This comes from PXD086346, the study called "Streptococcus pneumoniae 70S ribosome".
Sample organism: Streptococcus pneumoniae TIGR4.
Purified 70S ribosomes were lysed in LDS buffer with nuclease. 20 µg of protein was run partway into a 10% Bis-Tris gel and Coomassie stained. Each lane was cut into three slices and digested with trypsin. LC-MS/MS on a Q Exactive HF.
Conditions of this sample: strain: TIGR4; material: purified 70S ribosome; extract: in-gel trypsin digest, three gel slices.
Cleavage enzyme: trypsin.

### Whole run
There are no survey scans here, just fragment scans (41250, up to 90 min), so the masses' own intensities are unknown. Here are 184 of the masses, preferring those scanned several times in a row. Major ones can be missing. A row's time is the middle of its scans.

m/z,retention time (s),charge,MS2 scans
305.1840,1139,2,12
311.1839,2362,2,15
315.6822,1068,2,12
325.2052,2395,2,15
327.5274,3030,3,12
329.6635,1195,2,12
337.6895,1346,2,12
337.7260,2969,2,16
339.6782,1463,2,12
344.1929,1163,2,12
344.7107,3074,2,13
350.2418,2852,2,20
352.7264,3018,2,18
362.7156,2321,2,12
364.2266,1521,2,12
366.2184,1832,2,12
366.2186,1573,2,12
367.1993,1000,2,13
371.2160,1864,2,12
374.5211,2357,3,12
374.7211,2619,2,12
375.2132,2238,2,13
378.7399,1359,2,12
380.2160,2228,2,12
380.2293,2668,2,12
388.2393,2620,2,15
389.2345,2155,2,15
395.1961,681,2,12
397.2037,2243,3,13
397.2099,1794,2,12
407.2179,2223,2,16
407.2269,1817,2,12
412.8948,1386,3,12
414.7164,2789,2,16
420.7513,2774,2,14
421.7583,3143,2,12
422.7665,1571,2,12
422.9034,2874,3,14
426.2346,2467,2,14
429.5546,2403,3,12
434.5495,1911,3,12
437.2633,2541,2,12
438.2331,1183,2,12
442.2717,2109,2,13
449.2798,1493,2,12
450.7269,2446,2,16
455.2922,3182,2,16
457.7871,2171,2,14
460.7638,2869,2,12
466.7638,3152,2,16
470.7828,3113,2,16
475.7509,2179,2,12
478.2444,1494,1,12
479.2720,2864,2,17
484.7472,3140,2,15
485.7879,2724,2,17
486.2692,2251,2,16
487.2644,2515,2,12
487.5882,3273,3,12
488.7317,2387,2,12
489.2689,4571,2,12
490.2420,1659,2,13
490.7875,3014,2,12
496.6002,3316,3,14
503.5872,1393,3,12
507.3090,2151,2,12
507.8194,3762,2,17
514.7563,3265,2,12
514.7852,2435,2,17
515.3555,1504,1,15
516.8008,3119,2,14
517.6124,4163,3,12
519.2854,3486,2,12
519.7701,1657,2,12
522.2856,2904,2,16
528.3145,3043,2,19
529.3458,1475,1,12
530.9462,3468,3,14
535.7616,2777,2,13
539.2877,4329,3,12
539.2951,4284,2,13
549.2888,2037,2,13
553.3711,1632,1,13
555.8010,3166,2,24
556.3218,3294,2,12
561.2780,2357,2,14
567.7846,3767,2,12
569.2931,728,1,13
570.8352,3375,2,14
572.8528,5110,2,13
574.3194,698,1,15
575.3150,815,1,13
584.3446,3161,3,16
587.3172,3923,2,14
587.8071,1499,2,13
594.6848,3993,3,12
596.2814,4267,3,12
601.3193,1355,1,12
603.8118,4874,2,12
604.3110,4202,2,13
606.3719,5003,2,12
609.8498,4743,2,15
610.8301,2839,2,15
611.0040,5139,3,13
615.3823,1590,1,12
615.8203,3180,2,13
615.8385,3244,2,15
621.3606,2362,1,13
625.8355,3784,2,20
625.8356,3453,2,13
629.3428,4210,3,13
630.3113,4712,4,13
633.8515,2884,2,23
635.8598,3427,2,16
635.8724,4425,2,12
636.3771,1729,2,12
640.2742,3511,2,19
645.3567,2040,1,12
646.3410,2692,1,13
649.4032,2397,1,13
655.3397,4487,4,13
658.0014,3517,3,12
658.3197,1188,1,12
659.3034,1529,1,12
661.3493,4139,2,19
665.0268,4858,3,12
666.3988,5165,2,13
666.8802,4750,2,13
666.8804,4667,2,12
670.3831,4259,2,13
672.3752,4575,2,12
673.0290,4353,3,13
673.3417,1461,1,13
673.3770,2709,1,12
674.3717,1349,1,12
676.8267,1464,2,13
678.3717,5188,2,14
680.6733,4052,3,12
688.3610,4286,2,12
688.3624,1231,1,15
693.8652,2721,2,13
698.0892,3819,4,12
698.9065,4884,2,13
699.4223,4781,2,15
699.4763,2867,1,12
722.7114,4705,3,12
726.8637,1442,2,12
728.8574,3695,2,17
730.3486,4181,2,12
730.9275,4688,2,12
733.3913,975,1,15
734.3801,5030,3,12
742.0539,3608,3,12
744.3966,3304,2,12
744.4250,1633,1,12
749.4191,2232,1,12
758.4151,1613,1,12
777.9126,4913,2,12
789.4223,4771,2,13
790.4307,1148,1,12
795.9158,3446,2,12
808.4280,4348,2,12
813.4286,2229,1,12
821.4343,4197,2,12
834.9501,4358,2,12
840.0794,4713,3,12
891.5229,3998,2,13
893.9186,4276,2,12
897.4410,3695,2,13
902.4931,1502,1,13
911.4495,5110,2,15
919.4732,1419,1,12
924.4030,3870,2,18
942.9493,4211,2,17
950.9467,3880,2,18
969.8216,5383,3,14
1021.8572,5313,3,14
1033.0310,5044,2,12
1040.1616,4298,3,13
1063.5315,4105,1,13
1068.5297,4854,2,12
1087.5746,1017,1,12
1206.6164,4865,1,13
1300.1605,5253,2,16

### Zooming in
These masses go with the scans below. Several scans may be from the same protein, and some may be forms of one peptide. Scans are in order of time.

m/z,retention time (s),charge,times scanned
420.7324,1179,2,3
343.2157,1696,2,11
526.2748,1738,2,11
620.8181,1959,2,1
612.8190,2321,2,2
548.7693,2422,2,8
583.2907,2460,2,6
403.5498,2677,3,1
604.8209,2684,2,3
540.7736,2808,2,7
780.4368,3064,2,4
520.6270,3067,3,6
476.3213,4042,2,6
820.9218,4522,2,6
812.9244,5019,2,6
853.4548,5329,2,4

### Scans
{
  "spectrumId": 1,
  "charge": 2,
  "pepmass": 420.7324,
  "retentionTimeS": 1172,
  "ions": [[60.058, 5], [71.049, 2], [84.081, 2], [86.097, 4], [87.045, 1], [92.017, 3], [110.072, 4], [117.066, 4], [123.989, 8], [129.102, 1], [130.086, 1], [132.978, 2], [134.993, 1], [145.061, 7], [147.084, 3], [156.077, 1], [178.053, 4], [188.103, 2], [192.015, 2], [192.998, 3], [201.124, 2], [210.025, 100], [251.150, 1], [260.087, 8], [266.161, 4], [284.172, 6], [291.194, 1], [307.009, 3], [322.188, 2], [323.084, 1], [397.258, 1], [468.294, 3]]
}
Likeliest peptide: SGDLAIHK
Confidence in the match: very strong
Competing matches: none
From: DEAD-box ATP-dependent RNA helicase CshB (cshB, A0A0H2UPE7)
Ions assigned: imm(K-NH3) 84.081, imm(L/I) 86.097, imm(H) 110.072, a2 117.066, y1-H2O 129.102, y1-NH3 130.086, b2 145.061, b3 260.087, y2-H2O 266.161, y2 284.172, y5(2+) 291.194, int(AIH) 322.188, y3 397.258, y4 468.294

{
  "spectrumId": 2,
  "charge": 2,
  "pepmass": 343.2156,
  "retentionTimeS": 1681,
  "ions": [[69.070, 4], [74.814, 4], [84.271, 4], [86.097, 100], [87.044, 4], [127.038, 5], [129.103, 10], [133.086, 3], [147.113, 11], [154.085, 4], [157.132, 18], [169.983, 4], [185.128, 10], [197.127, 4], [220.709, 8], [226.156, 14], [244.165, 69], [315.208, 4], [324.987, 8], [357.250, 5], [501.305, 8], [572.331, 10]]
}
Likeliest peptide: IAGSLPK
Confidence in the match: very strong
Competing matches: none
From: DEAD-box ATP-dependent RNA helicase CshB (cshB, A0A0H2UPE7)
Ions assigned: imm(L/I) 86.097, y1-H2O 129.103, y1 147.113, a2 157.132, b2 185.128, y2-H2O 226.156, y2 244.165, y3 357.250, y5 501.305, y6 572.331

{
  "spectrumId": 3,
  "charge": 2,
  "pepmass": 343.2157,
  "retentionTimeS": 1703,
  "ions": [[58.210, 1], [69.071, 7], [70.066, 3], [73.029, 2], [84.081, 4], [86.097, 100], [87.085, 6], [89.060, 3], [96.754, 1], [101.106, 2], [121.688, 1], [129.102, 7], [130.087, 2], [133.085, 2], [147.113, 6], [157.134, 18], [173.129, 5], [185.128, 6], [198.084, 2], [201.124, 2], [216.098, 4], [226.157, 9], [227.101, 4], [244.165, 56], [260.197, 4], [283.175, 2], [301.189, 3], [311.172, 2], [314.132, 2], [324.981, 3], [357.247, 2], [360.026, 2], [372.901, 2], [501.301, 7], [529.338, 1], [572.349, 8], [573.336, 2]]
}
Same precursor as scan 2 and at about the same time. Shared peaks include scan 2's b2, y1, y2, y3 and y5.
Likeliest peptide: IAGSLPK
Confidence in the match: very strong
Competing matches: none
From: DEAD-box ATP-dependent RNA helicase CshB (cshB, A0A0H2UPE7)
Ions assigned: imm(P) 70.066, imm(K-NH3) 84.081, imm(L/I) 86.097, imm(K) 101.106, y1-H2O 129.102, y1-NH3 130.087, y1 147.113, a2 157.134, int(SL-CO) 173.129, b2 185.128, int(SL) 201.124, int(AGS) 216.098, y2-H2O 226.157, y2 244.165, b4-H2O 311.172, y3 357.247, y5 501.301, y6 572.349

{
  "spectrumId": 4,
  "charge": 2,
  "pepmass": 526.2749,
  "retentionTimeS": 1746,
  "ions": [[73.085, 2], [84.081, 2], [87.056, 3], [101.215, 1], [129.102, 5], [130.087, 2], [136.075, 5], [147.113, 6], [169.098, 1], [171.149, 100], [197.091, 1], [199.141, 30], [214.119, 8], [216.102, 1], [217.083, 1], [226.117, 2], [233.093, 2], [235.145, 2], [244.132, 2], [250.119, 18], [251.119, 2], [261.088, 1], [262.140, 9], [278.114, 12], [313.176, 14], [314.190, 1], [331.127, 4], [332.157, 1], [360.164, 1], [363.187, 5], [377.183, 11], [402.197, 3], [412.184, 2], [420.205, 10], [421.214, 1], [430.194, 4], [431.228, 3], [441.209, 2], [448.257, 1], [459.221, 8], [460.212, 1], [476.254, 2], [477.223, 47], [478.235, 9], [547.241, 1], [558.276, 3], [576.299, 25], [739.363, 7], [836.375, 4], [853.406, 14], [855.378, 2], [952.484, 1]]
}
Likeliest peptide: VVNYVGGTDK
Confidence in the match: very strong
Competing matches: none
From: DEAD-box ATP-dependent RNA helicase CshB (cshB, A0A0H2UPE7)
Ions assigned: imm(K-NH3) 84.081, imm(N) 87.056, y1-H2O 129.102, y1-NH3 130.087, imm(Y) 136.075, y1 147.113, a2 171.149, b2 199.141, int(VN) 214.119, int(TD) 217.083, y2-H2O 244.132, int(NY-CO) 250.119, y2 262.140, int(NY) 278.114, int(GGTD) 331.127, y3 363.187, int(VNY) 377.183, y4-H2O 402.197, y4 420.205, a4 448.257, b4-NH3 459.221, y5-NH3 460.212, b4 476.254, y5 477.223, y6 576.299, y7 739.363, y8-NH3 836.375, y8 853.406, y9 952.484

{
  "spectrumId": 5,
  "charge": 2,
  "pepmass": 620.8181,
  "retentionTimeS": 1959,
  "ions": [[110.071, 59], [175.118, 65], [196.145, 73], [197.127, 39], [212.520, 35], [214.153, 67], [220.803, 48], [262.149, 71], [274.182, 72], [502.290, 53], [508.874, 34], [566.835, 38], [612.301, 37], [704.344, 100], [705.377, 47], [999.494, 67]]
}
Likeliest peptide: QISAHSDVEVR
Confidence in the match: very strong
Competing matches: none
From: DEAD-box ATP-dependent RNA helicase CshB (cshB, A0A0H2UPE7)
Ions assigned: imm(H) 110.071, y1 175.118, a2 214.153, y2 274.182, y4 502.290, precursor-NH3(2+) 612.301, y6 704.344

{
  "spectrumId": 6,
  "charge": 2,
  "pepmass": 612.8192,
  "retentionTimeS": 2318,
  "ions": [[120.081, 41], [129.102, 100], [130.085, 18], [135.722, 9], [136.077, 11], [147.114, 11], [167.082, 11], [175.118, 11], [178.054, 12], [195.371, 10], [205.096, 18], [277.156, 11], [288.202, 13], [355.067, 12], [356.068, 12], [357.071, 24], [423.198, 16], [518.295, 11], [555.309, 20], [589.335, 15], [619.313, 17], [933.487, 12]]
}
Likeliest peptide: KYLSNPVM[+15.9949]EK
Confidence in the match: strong
Competing matches: none
From: DEAD-box ATP-dependent RNA helicase CshB (cshB, A0A0H2UPE7)
Ions assigned: y1-H2O 129.102, y1-NH3 130.085, imm(Y) 136.077, y1 147.114, y3 423.198, y5 619.313, y8 933.487

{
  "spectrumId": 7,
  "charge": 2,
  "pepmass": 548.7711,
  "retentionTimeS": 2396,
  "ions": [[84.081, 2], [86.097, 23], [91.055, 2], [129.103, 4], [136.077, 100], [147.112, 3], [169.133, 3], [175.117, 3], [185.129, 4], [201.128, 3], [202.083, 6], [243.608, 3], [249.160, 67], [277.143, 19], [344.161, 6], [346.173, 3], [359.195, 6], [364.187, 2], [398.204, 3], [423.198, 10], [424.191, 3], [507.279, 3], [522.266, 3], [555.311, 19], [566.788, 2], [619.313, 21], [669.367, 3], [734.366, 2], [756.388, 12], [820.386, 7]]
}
Compared with scan 6, this peptide measures about 128.10 Da lighter. Shared peaks include that scan's y1, y3 and y5.
Likeliest peptide: YLSNPVM[+15.9949]EK
Confidence in the match: very strong
Competing matches: none
From: DEAD-box ATP-dependent RNA helicase CshB (cshB, A0A0H2UPE7)
Ions assigned: imm(K-NH3) 84.081, imm(L/I) 86.097, y1-H2O 129.103, imm(Y) 136.077, y1 147.112, int(SN) 202.083, a2 249.160, b3-H2O 346.173, y3-CH4SO 359.195, b3 364.187, int(SNPV) 398.204, y3 423.198, y4 522.266, y5-CH4SO 555.311, y5 619.313, y7-CH4SO 756.388, y7 820.386

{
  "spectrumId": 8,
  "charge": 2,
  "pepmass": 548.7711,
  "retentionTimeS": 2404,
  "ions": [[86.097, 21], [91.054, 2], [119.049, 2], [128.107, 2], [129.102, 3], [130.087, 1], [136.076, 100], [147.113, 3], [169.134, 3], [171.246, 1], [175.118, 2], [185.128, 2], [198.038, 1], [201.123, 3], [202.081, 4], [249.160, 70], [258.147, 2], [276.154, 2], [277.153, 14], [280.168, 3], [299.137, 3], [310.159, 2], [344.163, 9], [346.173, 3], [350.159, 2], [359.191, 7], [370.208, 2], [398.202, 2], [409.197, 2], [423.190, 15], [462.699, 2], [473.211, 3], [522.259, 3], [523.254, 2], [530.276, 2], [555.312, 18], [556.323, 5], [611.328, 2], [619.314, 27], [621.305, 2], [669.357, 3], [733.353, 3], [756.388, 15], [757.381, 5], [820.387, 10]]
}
Same precursor as scan 7 and at about the same time. The peaks in common include scan 7's y1, y3, y4, y5 and y7.
Likeliest peptide: YLSNPVM[+15.9949]EK
Confidence in the match: very strong
Competing matches: none
From: DEAD-box ATP-dependent RNA helicase CshB (cshB, A0A0H2UPE7)
Ions assigned: imm(L/I) 86.097, y1-H2O 129.102, y1-NH3 130.087, imm(Y) 136.076, y1 147.113, int(LS) 201.123, int(SN) 202.081, a2 249.160, y2-H2O 258.147, y2 276.154, b2 277.153, int(SNP) 299.137, y5(2+) 310.159, int(PVM[+15.9949]) 344.163, b3-H2O 346.173, y3-CH4SO 359.191, int(SNPV) 398.202, y3 423.190, y4 522.259, y5-CH4SO 555.312, y5 619.314, y6-CH4SO 669.357, y6 733.353, y7-CH4SO 756.388, y7 820.387

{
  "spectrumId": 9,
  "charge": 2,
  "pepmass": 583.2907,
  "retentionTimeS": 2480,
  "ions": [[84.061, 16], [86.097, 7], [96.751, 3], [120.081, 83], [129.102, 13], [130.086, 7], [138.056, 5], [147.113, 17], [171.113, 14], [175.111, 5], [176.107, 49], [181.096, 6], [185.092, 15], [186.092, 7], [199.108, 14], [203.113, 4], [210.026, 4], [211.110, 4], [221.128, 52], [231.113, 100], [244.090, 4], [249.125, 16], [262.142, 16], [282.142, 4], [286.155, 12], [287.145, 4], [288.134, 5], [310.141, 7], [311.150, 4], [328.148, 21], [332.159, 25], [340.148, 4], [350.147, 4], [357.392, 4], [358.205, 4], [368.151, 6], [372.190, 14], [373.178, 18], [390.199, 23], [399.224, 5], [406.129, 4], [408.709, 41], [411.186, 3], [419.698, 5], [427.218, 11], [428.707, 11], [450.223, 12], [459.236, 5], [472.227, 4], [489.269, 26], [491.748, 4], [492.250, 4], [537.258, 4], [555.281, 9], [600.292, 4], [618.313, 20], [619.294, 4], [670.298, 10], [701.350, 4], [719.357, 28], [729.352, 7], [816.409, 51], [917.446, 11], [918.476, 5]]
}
Likeliest peptide: FTTPTEVQDK
Confidence in the match: very strong
Competing matches: none
From: DEAD-box ATP-dependent RNA helicase CshB (cshB, A0A0H2UPE7)
Ions assigned: imm(F) 120.081, y1-H2O 129.102, y1-NH3 130.086, y1 147.113, int(TP-CO) 171.113, int(TP-H2O) 181.096, int(TP) 199.108, a2 221.128, b2-H2O 231.113, b2 249.125, y2 262.142, int(PTE-H2O) 310.141, int(PTE) 328.148, b3-H2O 332.159, y3-H2O 372.190, y3-NH3 373.178, y3 390.199, y7(2+) 408.709, int(PTEV) 427.218, y8-H2O(2+) 450.223, y8(2+) 459.236, y4 489.269, int(PTEVQ) 555.281, y5-H2O 600.292, y5 618.313, y6-H2O 701.350, y6 719.357, y7 816.409, y8 917.446

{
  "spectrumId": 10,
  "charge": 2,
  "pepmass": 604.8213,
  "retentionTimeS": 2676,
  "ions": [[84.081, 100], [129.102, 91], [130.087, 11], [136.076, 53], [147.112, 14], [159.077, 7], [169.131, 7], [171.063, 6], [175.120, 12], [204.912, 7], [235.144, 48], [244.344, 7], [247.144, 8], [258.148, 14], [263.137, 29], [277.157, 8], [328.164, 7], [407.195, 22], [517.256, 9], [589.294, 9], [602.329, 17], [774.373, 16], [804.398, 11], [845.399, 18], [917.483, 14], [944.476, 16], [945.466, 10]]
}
Compared with scan 6, this peptide measures about 16.00 Da lighter. Recurring here: scan 6's y1. Shifted by that mass: scan 6's y3 to 407.195, y8 to 917.483.
Likeliest peptide: KYLSNPVMEK
Confidence in the match: strong
Competing matches: none
From: DEAD-box ATP-dependent RNA helicase CshB (cshB, A0A0H2UPE7)
Ions assigned: imm(K-NH3) 84.081, y1-H2O 129.102, y1-NH3 130.087, imm(Y) 136.076, y1 147.112, y2-H2O 258.148, y3 407.195, b5-NH3 589.294, y7 804.398, y8 917.483

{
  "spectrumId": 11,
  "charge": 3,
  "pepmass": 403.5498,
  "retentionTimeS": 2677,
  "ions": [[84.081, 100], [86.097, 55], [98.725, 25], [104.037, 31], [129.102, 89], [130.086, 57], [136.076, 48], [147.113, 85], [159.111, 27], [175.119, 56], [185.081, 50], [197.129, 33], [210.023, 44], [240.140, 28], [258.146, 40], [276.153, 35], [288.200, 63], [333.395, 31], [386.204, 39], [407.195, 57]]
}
Likeliest peptide: KYLSNPVMEK
Confidence in the match: strong
Competing matches: none
From: DEAD-box ATP-dependent RNA helicase CshB (cshB, A0A0H2UPE7)
Ions assigned: imm(K-NH3) 84.081, imm(L/I) 86.097, y1-H2O 129.102, y1-NH3 130.086, imm(Y) 136.076, y1 147.113, y2-H2O 258.146, y2 276.153, y3 407.195

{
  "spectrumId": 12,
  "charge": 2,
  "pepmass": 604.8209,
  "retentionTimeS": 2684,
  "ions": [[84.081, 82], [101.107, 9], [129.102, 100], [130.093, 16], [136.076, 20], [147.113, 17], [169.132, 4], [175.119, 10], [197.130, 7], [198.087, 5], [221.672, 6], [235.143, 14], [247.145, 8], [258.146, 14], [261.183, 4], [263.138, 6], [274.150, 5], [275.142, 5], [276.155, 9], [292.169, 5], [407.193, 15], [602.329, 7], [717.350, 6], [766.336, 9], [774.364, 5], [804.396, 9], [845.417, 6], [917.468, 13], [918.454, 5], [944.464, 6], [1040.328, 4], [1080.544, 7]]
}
The same neutral mass as scan 11, at another charge and at about the same time. Shared peaks include that scan's y1, y2 and y3.
Likeliest peptide: KYLSNPVMEK
Confidence in the match: very strong
Competing matches: none
From: DEAD-box ATP-dependent RNA helicase CshB (cshB, A0A0H2UPE7)
Ions assigned: imm(K-NH3) 84.081, a1 101.107, y1-H2O 129.102, imm(Y) 136.076, y1 147.113, y2-H2O 258.146, b2-H2O 274.150, b2-NH3 275.142, y2 276.155, b2 292.169, y3 407.193, y6 717.350, y7 804.396, y8 917.468, y9 1080.544

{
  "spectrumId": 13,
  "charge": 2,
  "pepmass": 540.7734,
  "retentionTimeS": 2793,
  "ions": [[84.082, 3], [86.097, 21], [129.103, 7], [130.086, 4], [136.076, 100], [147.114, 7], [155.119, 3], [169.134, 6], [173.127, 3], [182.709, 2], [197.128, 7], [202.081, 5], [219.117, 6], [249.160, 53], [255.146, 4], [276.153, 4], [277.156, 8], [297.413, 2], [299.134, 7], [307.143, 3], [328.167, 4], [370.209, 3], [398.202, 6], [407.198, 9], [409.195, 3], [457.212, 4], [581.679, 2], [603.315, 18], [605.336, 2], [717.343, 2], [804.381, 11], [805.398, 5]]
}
Against scan 7, this peptide measures about 16.00 Da lighter. Shared peaks include that scan's y1. Shifted by that mass: that scan's y3 to 407.198, y5 to 603.315.
Likeliest peptide: YLSNPVMEK
Confidence in the match: very strong
Competing matches: none
From: DEAD-box ATP-dependent RNA helicase CshB (cshB, A0A0H2UPE7)
Ions assigned: imm(K-NH3) 84.082, imm(L/I) 86.097, y1-H2O 129.103, y1-NH3 130.086, imm(Y) 136.076, y1 147.114, int(PV-CO) 169.134, int(PV) 197.128, int(SN) 202.081, a2 249.160, y2 276.153, b2 277.156, y3 407.198, int(PVME) 457.212, y5 603.315, b7 805.398

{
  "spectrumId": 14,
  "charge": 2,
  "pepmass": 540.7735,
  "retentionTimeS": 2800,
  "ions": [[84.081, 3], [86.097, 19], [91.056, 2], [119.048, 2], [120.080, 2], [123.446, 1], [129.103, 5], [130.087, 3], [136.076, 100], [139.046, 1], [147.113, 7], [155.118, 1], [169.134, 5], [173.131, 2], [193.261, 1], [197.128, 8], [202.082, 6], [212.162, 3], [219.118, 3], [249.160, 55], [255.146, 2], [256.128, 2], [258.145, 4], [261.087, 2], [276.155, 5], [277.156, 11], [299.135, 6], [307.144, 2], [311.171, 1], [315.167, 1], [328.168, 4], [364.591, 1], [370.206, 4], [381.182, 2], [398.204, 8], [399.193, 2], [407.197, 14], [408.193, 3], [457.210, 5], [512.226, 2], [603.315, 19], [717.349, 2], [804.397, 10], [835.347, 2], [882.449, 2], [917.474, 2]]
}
Same precursor as scan 13 and at about the same time. The peaks in common include that scan's b2, y1, y2, y3 and y5.
Likeliest peptide: YLSNPVMEK
Confidence in the match: very strong
Competing matches: none
From: DEAD-box ATP-dependent RNA helicase CshB (cshB, A0A0H2UPE7)
Ions assigned: imm(K-NH3) 84.081, imm(L/I) 86.097, y1-H2O 129.103, y1-NH3 130.087, imm(Y) 136.076, y1 147.113, int(PV-CO) 169.134, int(PV) 197.128, int(SN) 202.082, a2 249.160, y2-H2O 258.145, y2 276.155, b2 277.156, int(SNP) 299.135, int(NPV) 311.171, int(LSN) 315.167, int(PVM) 328.168, int(SNPV) 398.204, y3 407.197, int(PVME) 457.210, y5 603.315, y6 717.349, y7 804.397, y8 917.474

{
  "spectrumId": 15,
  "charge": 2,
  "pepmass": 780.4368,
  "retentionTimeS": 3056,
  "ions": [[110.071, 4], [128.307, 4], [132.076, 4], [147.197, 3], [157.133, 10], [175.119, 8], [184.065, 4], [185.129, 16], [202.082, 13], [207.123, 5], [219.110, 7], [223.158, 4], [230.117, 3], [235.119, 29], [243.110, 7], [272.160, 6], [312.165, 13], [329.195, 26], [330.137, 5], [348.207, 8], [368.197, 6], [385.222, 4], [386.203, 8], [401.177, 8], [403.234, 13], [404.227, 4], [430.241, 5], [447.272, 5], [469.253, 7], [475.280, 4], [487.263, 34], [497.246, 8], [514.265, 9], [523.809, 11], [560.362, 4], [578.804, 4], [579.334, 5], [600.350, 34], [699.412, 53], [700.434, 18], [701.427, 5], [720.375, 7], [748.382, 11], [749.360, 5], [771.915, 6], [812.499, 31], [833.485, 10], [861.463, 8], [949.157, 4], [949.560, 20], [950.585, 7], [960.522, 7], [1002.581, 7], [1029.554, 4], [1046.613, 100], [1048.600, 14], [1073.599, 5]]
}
Likeliest peptide: LASNQPHIVIGTPGR
Confidence in the match: very strong
Competing matches: none
From: DEAD-box ATP-dependent RNA helicase CshB (cshB, A0A0H2UPE7)
Ions assigned: imm(H) 110.071, a2 157.133, y1 175.119, b2 185.129, int(SN) 202.082, int(PH-CO) 207.123, int(PH) 235.119, int(NQ) 243.110, b3 272.160, y3-NH3 312.165, y3 329.195, b4-H2O 368.197, b4 386.203, int(ASNQ) 401.177, y4 430.241, int(PHIV) 447.272, y5-H2O 469.253, y9(2+) 475.280, y5 487.263, b5 514.265, y10(2+) 523.809, y6 600.350, y7 699.412, a7 720.375, b7 748.382, precursor-NH3(2+) 771.915, y8 812.499, b8 861.463, y9 949.560, b9 960.522, y10 1046.613, b10 1073.599

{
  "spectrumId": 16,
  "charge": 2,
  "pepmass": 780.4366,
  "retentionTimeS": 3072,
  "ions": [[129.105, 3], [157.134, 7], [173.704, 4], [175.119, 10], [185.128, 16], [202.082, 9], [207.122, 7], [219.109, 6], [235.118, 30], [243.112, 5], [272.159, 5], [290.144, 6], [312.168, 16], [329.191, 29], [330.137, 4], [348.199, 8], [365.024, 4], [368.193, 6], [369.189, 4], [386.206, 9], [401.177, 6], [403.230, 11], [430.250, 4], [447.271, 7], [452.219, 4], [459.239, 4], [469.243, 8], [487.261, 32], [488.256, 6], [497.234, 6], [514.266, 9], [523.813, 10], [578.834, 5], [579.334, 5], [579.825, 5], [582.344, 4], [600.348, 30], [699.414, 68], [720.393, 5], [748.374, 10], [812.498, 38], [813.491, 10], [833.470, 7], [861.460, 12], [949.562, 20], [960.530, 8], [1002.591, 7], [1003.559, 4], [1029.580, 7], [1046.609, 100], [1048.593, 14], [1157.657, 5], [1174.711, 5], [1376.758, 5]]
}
Same precursor as scan 15 and at about the same time. The peaks in common include scan 15's y3, y5, y6, y7, y8, y9, y10 and y10(2+).
Likeliest peptide: LASNQPHIVIGTPGR
Confidence in the match: very strong
Competing matches: none
From: DEAD-box ATP-dependent RNA helicase CshB (cshB, A0A0H2UPE7)
Ions assigned: a2 157.134, y1 175.119, b2 185.128, int(SN) 202.082, int(PH-CO) 207.122, int(PH) 235.118, b3 272.159, y3-NH3 312.168, y3 329.191, b4-H2O 368.193, b4 386.206, int(ASNQ) 401.177, int(PHIV) 447.271, y5 487.261, b5-NH3 497.234, b5 514.266, y10(2+) 523.813, y11-H2O(2+) 578.834, y11-NH3(2+) 579.334, y6-H2O 582.344, y6 600.348, y7 699.414, b7 748.374, y8 812.498, b8 861.460, y9 949.562, b9 960.530, y10-NH3 1029.580, y10 1046.609, y11-NH3 1157.657

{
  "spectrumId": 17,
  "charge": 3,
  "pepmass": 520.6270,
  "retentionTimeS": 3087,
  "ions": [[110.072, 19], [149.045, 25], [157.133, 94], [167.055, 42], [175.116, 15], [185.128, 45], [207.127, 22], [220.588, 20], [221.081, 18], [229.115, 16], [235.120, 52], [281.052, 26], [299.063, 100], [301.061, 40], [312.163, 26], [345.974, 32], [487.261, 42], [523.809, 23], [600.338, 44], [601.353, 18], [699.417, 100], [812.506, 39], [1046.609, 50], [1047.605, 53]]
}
Same neutral mass as scan 15, at another charge. Shared peaks include scan 15's b2, y1, y5, y6, y7, y8, y10 and y10(2+).
Likeliest peptide: LASNQPHIVIGTPGR
Confidence in the match: very strong
Competing matches: none
From: DEAD-box ATP-dependent RNA helicase CshB (cshB, A0A0H2UPE7)
Ions assigned: imm(H) 110.072, a2 157.133, y1 175.116, b2 185.128, int(PH) 235.120, y3-NH3 312.163, y5 487.261, y10(2+) 523.809, y6 600.338, y7 699.417, y8 812.506, y10 1046.609, y10 13C 1047.605

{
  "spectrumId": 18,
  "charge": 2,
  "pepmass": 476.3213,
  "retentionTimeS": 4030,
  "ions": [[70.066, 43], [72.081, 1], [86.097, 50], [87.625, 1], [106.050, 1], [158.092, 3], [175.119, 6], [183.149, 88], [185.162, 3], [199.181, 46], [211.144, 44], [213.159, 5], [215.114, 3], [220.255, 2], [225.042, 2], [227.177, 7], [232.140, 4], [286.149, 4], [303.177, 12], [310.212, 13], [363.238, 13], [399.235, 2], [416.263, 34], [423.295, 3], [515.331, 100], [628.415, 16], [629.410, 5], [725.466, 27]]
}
Likeliest peptide: LIPIVLAGR
Confidence in the match: very strong
Competing matches: none
From: DEAD-box ATP-dependent RNA helicase CshB (cshB, A0A0H2UPE7)
Ions assigned: imm(P) 70.066, imm(V) 72.081, imm(L/I) 86.097, y1-NH3 158.092, y1 175.119, int(IP-CO) 183.149, a2 199.181, int(IP) 211.144, int(IV) 213.159, y2-NH3 215.114, b2 227.177, y2 232.140, y3-NH3 286.149, y3 303.177, int(PIV) 310.212, y7(2+) 363.238, y4-NH3 399.235, y4 416.263, int(IPIV) 423.295, y5 515.331, y6 628.415, y7 725.466

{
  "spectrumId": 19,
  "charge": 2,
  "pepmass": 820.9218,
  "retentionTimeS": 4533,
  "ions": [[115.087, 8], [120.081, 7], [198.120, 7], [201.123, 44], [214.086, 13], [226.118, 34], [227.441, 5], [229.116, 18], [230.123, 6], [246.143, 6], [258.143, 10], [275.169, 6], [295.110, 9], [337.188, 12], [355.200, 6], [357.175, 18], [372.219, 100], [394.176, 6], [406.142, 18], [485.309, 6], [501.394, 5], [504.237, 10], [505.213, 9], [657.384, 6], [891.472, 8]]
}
Likeliest peptide: DLQFM[+15.9949]VFSATIPQK
Confidence in the match: very strong
Competing matches: none
From: DEAD-box ATP-dependent RNA helicase CshB (cshB, A0A0H2UPE7)
Ions assigned: imm(F) 120.081, a2 201.123, int(PQ) 226.118, b2 229.116, y2-NH3 258.143, y2 275.169, int(FM[+15.9949]) 295.110, y3-NH3 355.200, b3 357.175, y3 372.219, int(FM[+15.9949]V) 394.176, y4 485.309, b4 504.237, y6 657.384, y8 891.472

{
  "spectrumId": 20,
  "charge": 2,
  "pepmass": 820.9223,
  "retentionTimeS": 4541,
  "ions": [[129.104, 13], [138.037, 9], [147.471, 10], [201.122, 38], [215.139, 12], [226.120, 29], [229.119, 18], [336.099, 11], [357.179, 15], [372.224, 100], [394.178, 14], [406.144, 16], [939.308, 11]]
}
The same precursor as scan 19 and at about the same time. Shared peaks include scan 19's b2, b3 and y3.
Likeliest peptide: DLQFM[+15.9949]VFSATIPQK
Confidence in the match: weak
Competing matches: none
From: DEAD-box ATP-dependent RNA helicase CshB (cshB, A0A0H2UPE7), if the peptide is right
Ions assigned: y1-H2O 129.104, a2 201.122, int(TI) 215.139, int(PQ) 226.120, b2 229.119, b3 357.179, y3 372.224, int(FM[+15.9949]V) 394.178

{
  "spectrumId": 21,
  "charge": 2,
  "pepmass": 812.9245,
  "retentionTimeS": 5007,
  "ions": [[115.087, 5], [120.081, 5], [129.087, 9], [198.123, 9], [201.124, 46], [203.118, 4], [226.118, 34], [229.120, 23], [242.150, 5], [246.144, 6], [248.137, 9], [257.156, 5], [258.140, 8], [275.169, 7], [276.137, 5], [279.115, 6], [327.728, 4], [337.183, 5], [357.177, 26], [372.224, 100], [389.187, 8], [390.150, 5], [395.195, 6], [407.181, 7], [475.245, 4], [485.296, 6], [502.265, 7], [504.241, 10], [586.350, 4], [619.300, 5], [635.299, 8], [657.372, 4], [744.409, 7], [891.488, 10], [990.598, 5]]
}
Relative to scan 19, this peptide measures about 15.99 Da lighter. Recurring here: that scan's b2, b3, b4, y2, y3, y4 and y8.
Likeliest peptide: DLQFMVFSATIPQK
Confidence in the match: very strong
Competing matches: none
From: DEAD-box ATP-dependent RNA helicase CshB (cshB, A0A0H2UPE7)
Ions assigned: imm(F) 120.081, int(PQ-CO) 198.123, a2 201.124, int(PQ) 226.118, b2 229.120, int(LQ) 242.150, y2-NH3 258.140, y2 275.169, int(FM) 279.115, b3 357.177, y3 372.224, y4 485.296, b4 504.241, y5 586.350, y7 744.409, y8 891.488

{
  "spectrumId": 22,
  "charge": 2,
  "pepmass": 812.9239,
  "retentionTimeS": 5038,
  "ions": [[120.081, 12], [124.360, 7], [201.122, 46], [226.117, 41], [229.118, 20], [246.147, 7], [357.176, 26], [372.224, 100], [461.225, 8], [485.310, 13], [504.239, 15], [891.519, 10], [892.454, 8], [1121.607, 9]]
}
The same precursor as scan 21. Recurring here: that scan's b2, b3, b4 and y3.
Likeliest peptide: DLQFMVFSATIPQK
Confidence in the match: strong
Competing matches: none
From: DEAD-box ATP-dependent RNA helicase CshB (cshB, A0A0H2UPE7)
Ions assigned: imm(F) 120.081, a2 201.122, int(PQ) 226.117, b2 229.118, b3 357.176, y3 372.224, y4 485.310, b4 504.239, y10 1121.607

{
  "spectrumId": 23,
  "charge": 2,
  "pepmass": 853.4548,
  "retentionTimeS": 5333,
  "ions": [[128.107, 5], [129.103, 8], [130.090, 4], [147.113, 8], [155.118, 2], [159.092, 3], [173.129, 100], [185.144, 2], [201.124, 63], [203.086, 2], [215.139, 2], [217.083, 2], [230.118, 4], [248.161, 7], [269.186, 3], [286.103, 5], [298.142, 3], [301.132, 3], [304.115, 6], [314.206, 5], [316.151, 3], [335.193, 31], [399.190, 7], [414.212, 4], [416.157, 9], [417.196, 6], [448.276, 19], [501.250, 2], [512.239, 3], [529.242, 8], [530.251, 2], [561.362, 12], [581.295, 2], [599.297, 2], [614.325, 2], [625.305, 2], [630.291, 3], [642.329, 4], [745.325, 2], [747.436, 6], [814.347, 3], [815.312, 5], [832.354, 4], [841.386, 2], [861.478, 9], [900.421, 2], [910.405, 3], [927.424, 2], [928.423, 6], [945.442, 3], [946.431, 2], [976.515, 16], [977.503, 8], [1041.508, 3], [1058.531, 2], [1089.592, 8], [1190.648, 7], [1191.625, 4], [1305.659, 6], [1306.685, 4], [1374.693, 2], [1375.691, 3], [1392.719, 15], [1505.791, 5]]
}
Likeliest peptide: TVISDTIDNWLISTK
Confidence in the match: very strong
Competing matches: none
From: DEAD-box ATP-dependent RNA helicase CshB (cshB, A0A0H2UPE7)
Ions assigned: y1-H2O 129.103, y1 147.113, imm(W) 159.092, a2 173.129, b2 201.124, int(TI) 215.139, int(DT) 217.083, y2 248.161, int(SDT-H2O) 286.103, int(ISD-H2O) 298.142, int(NW) 301.132, int(SDT) 304.115, b3 314.206, int(ISD) 316.151, y3 335.193, int(NWL) 414.212, int(DNW) 416.157, int(ISDT) 417.196, y4 448.276, int(IDNW) 529.242, y5 561.362, b6-H2O 599.297, y6 747.436, y7 861.478, y8 976.515, y9 1089.592, y10 1190.648, y11 1305.659, y12-H2O 1374.693, y12-NH3 1375.691, y12 1392.719, y13 1505.791

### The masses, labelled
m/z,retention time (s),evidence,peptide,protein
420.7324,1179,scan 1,SGDLAIHK,cshB
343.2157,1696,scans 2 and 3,IAGSLPK,cshB
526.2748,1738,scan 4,VVNYVGGTDK,cshB
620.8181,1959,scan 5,QISAHSDVEVR,cshB
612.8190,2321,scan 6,KYLSNPVM[+15.9949]EK,cshB
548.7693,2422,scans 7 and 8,YLSNPVM[+15.9949]EK,cshB
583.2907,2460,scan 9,FTTPTEVQDK,cshB
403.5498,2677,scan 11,KYLSNPVMEK,cshB
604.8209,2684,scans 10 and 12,KYLSNPVMEK,cshB
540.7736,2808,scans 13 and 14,YLSNPVMEK,cshB
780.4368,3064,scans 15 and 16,LASNQPHIVIGTPGR,cshB
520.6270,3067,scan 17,LASNQPHIVIGTPGR,cshB
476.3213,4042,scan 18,LIPIVLAGR,cshB
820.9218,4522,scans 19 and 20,DLQFM[+15.9949]VFSATIPQK,cshB
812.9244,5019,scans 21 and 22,DLQFMVFSATIPQK,cshB
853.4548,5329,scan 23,TVISDTIDNWLISTK,cshB

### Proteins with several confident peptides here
- Scans 1, 2, 3, 4, 5, 6, 7, 8, 9, 10, 11, 12, 13, 14, 15, 16, 17, 18, 19, 21, 22 and 23: 11 peptides of DEAD-box ATP-dependent RNA helicase CshB (cshB, A0A0H2UPE7). These scans cover residues 21-39, 91-111, 118-132, 139-146, 170-190, 197-206 and 211-225 of its 447 residues. Scan 20 may belong here too.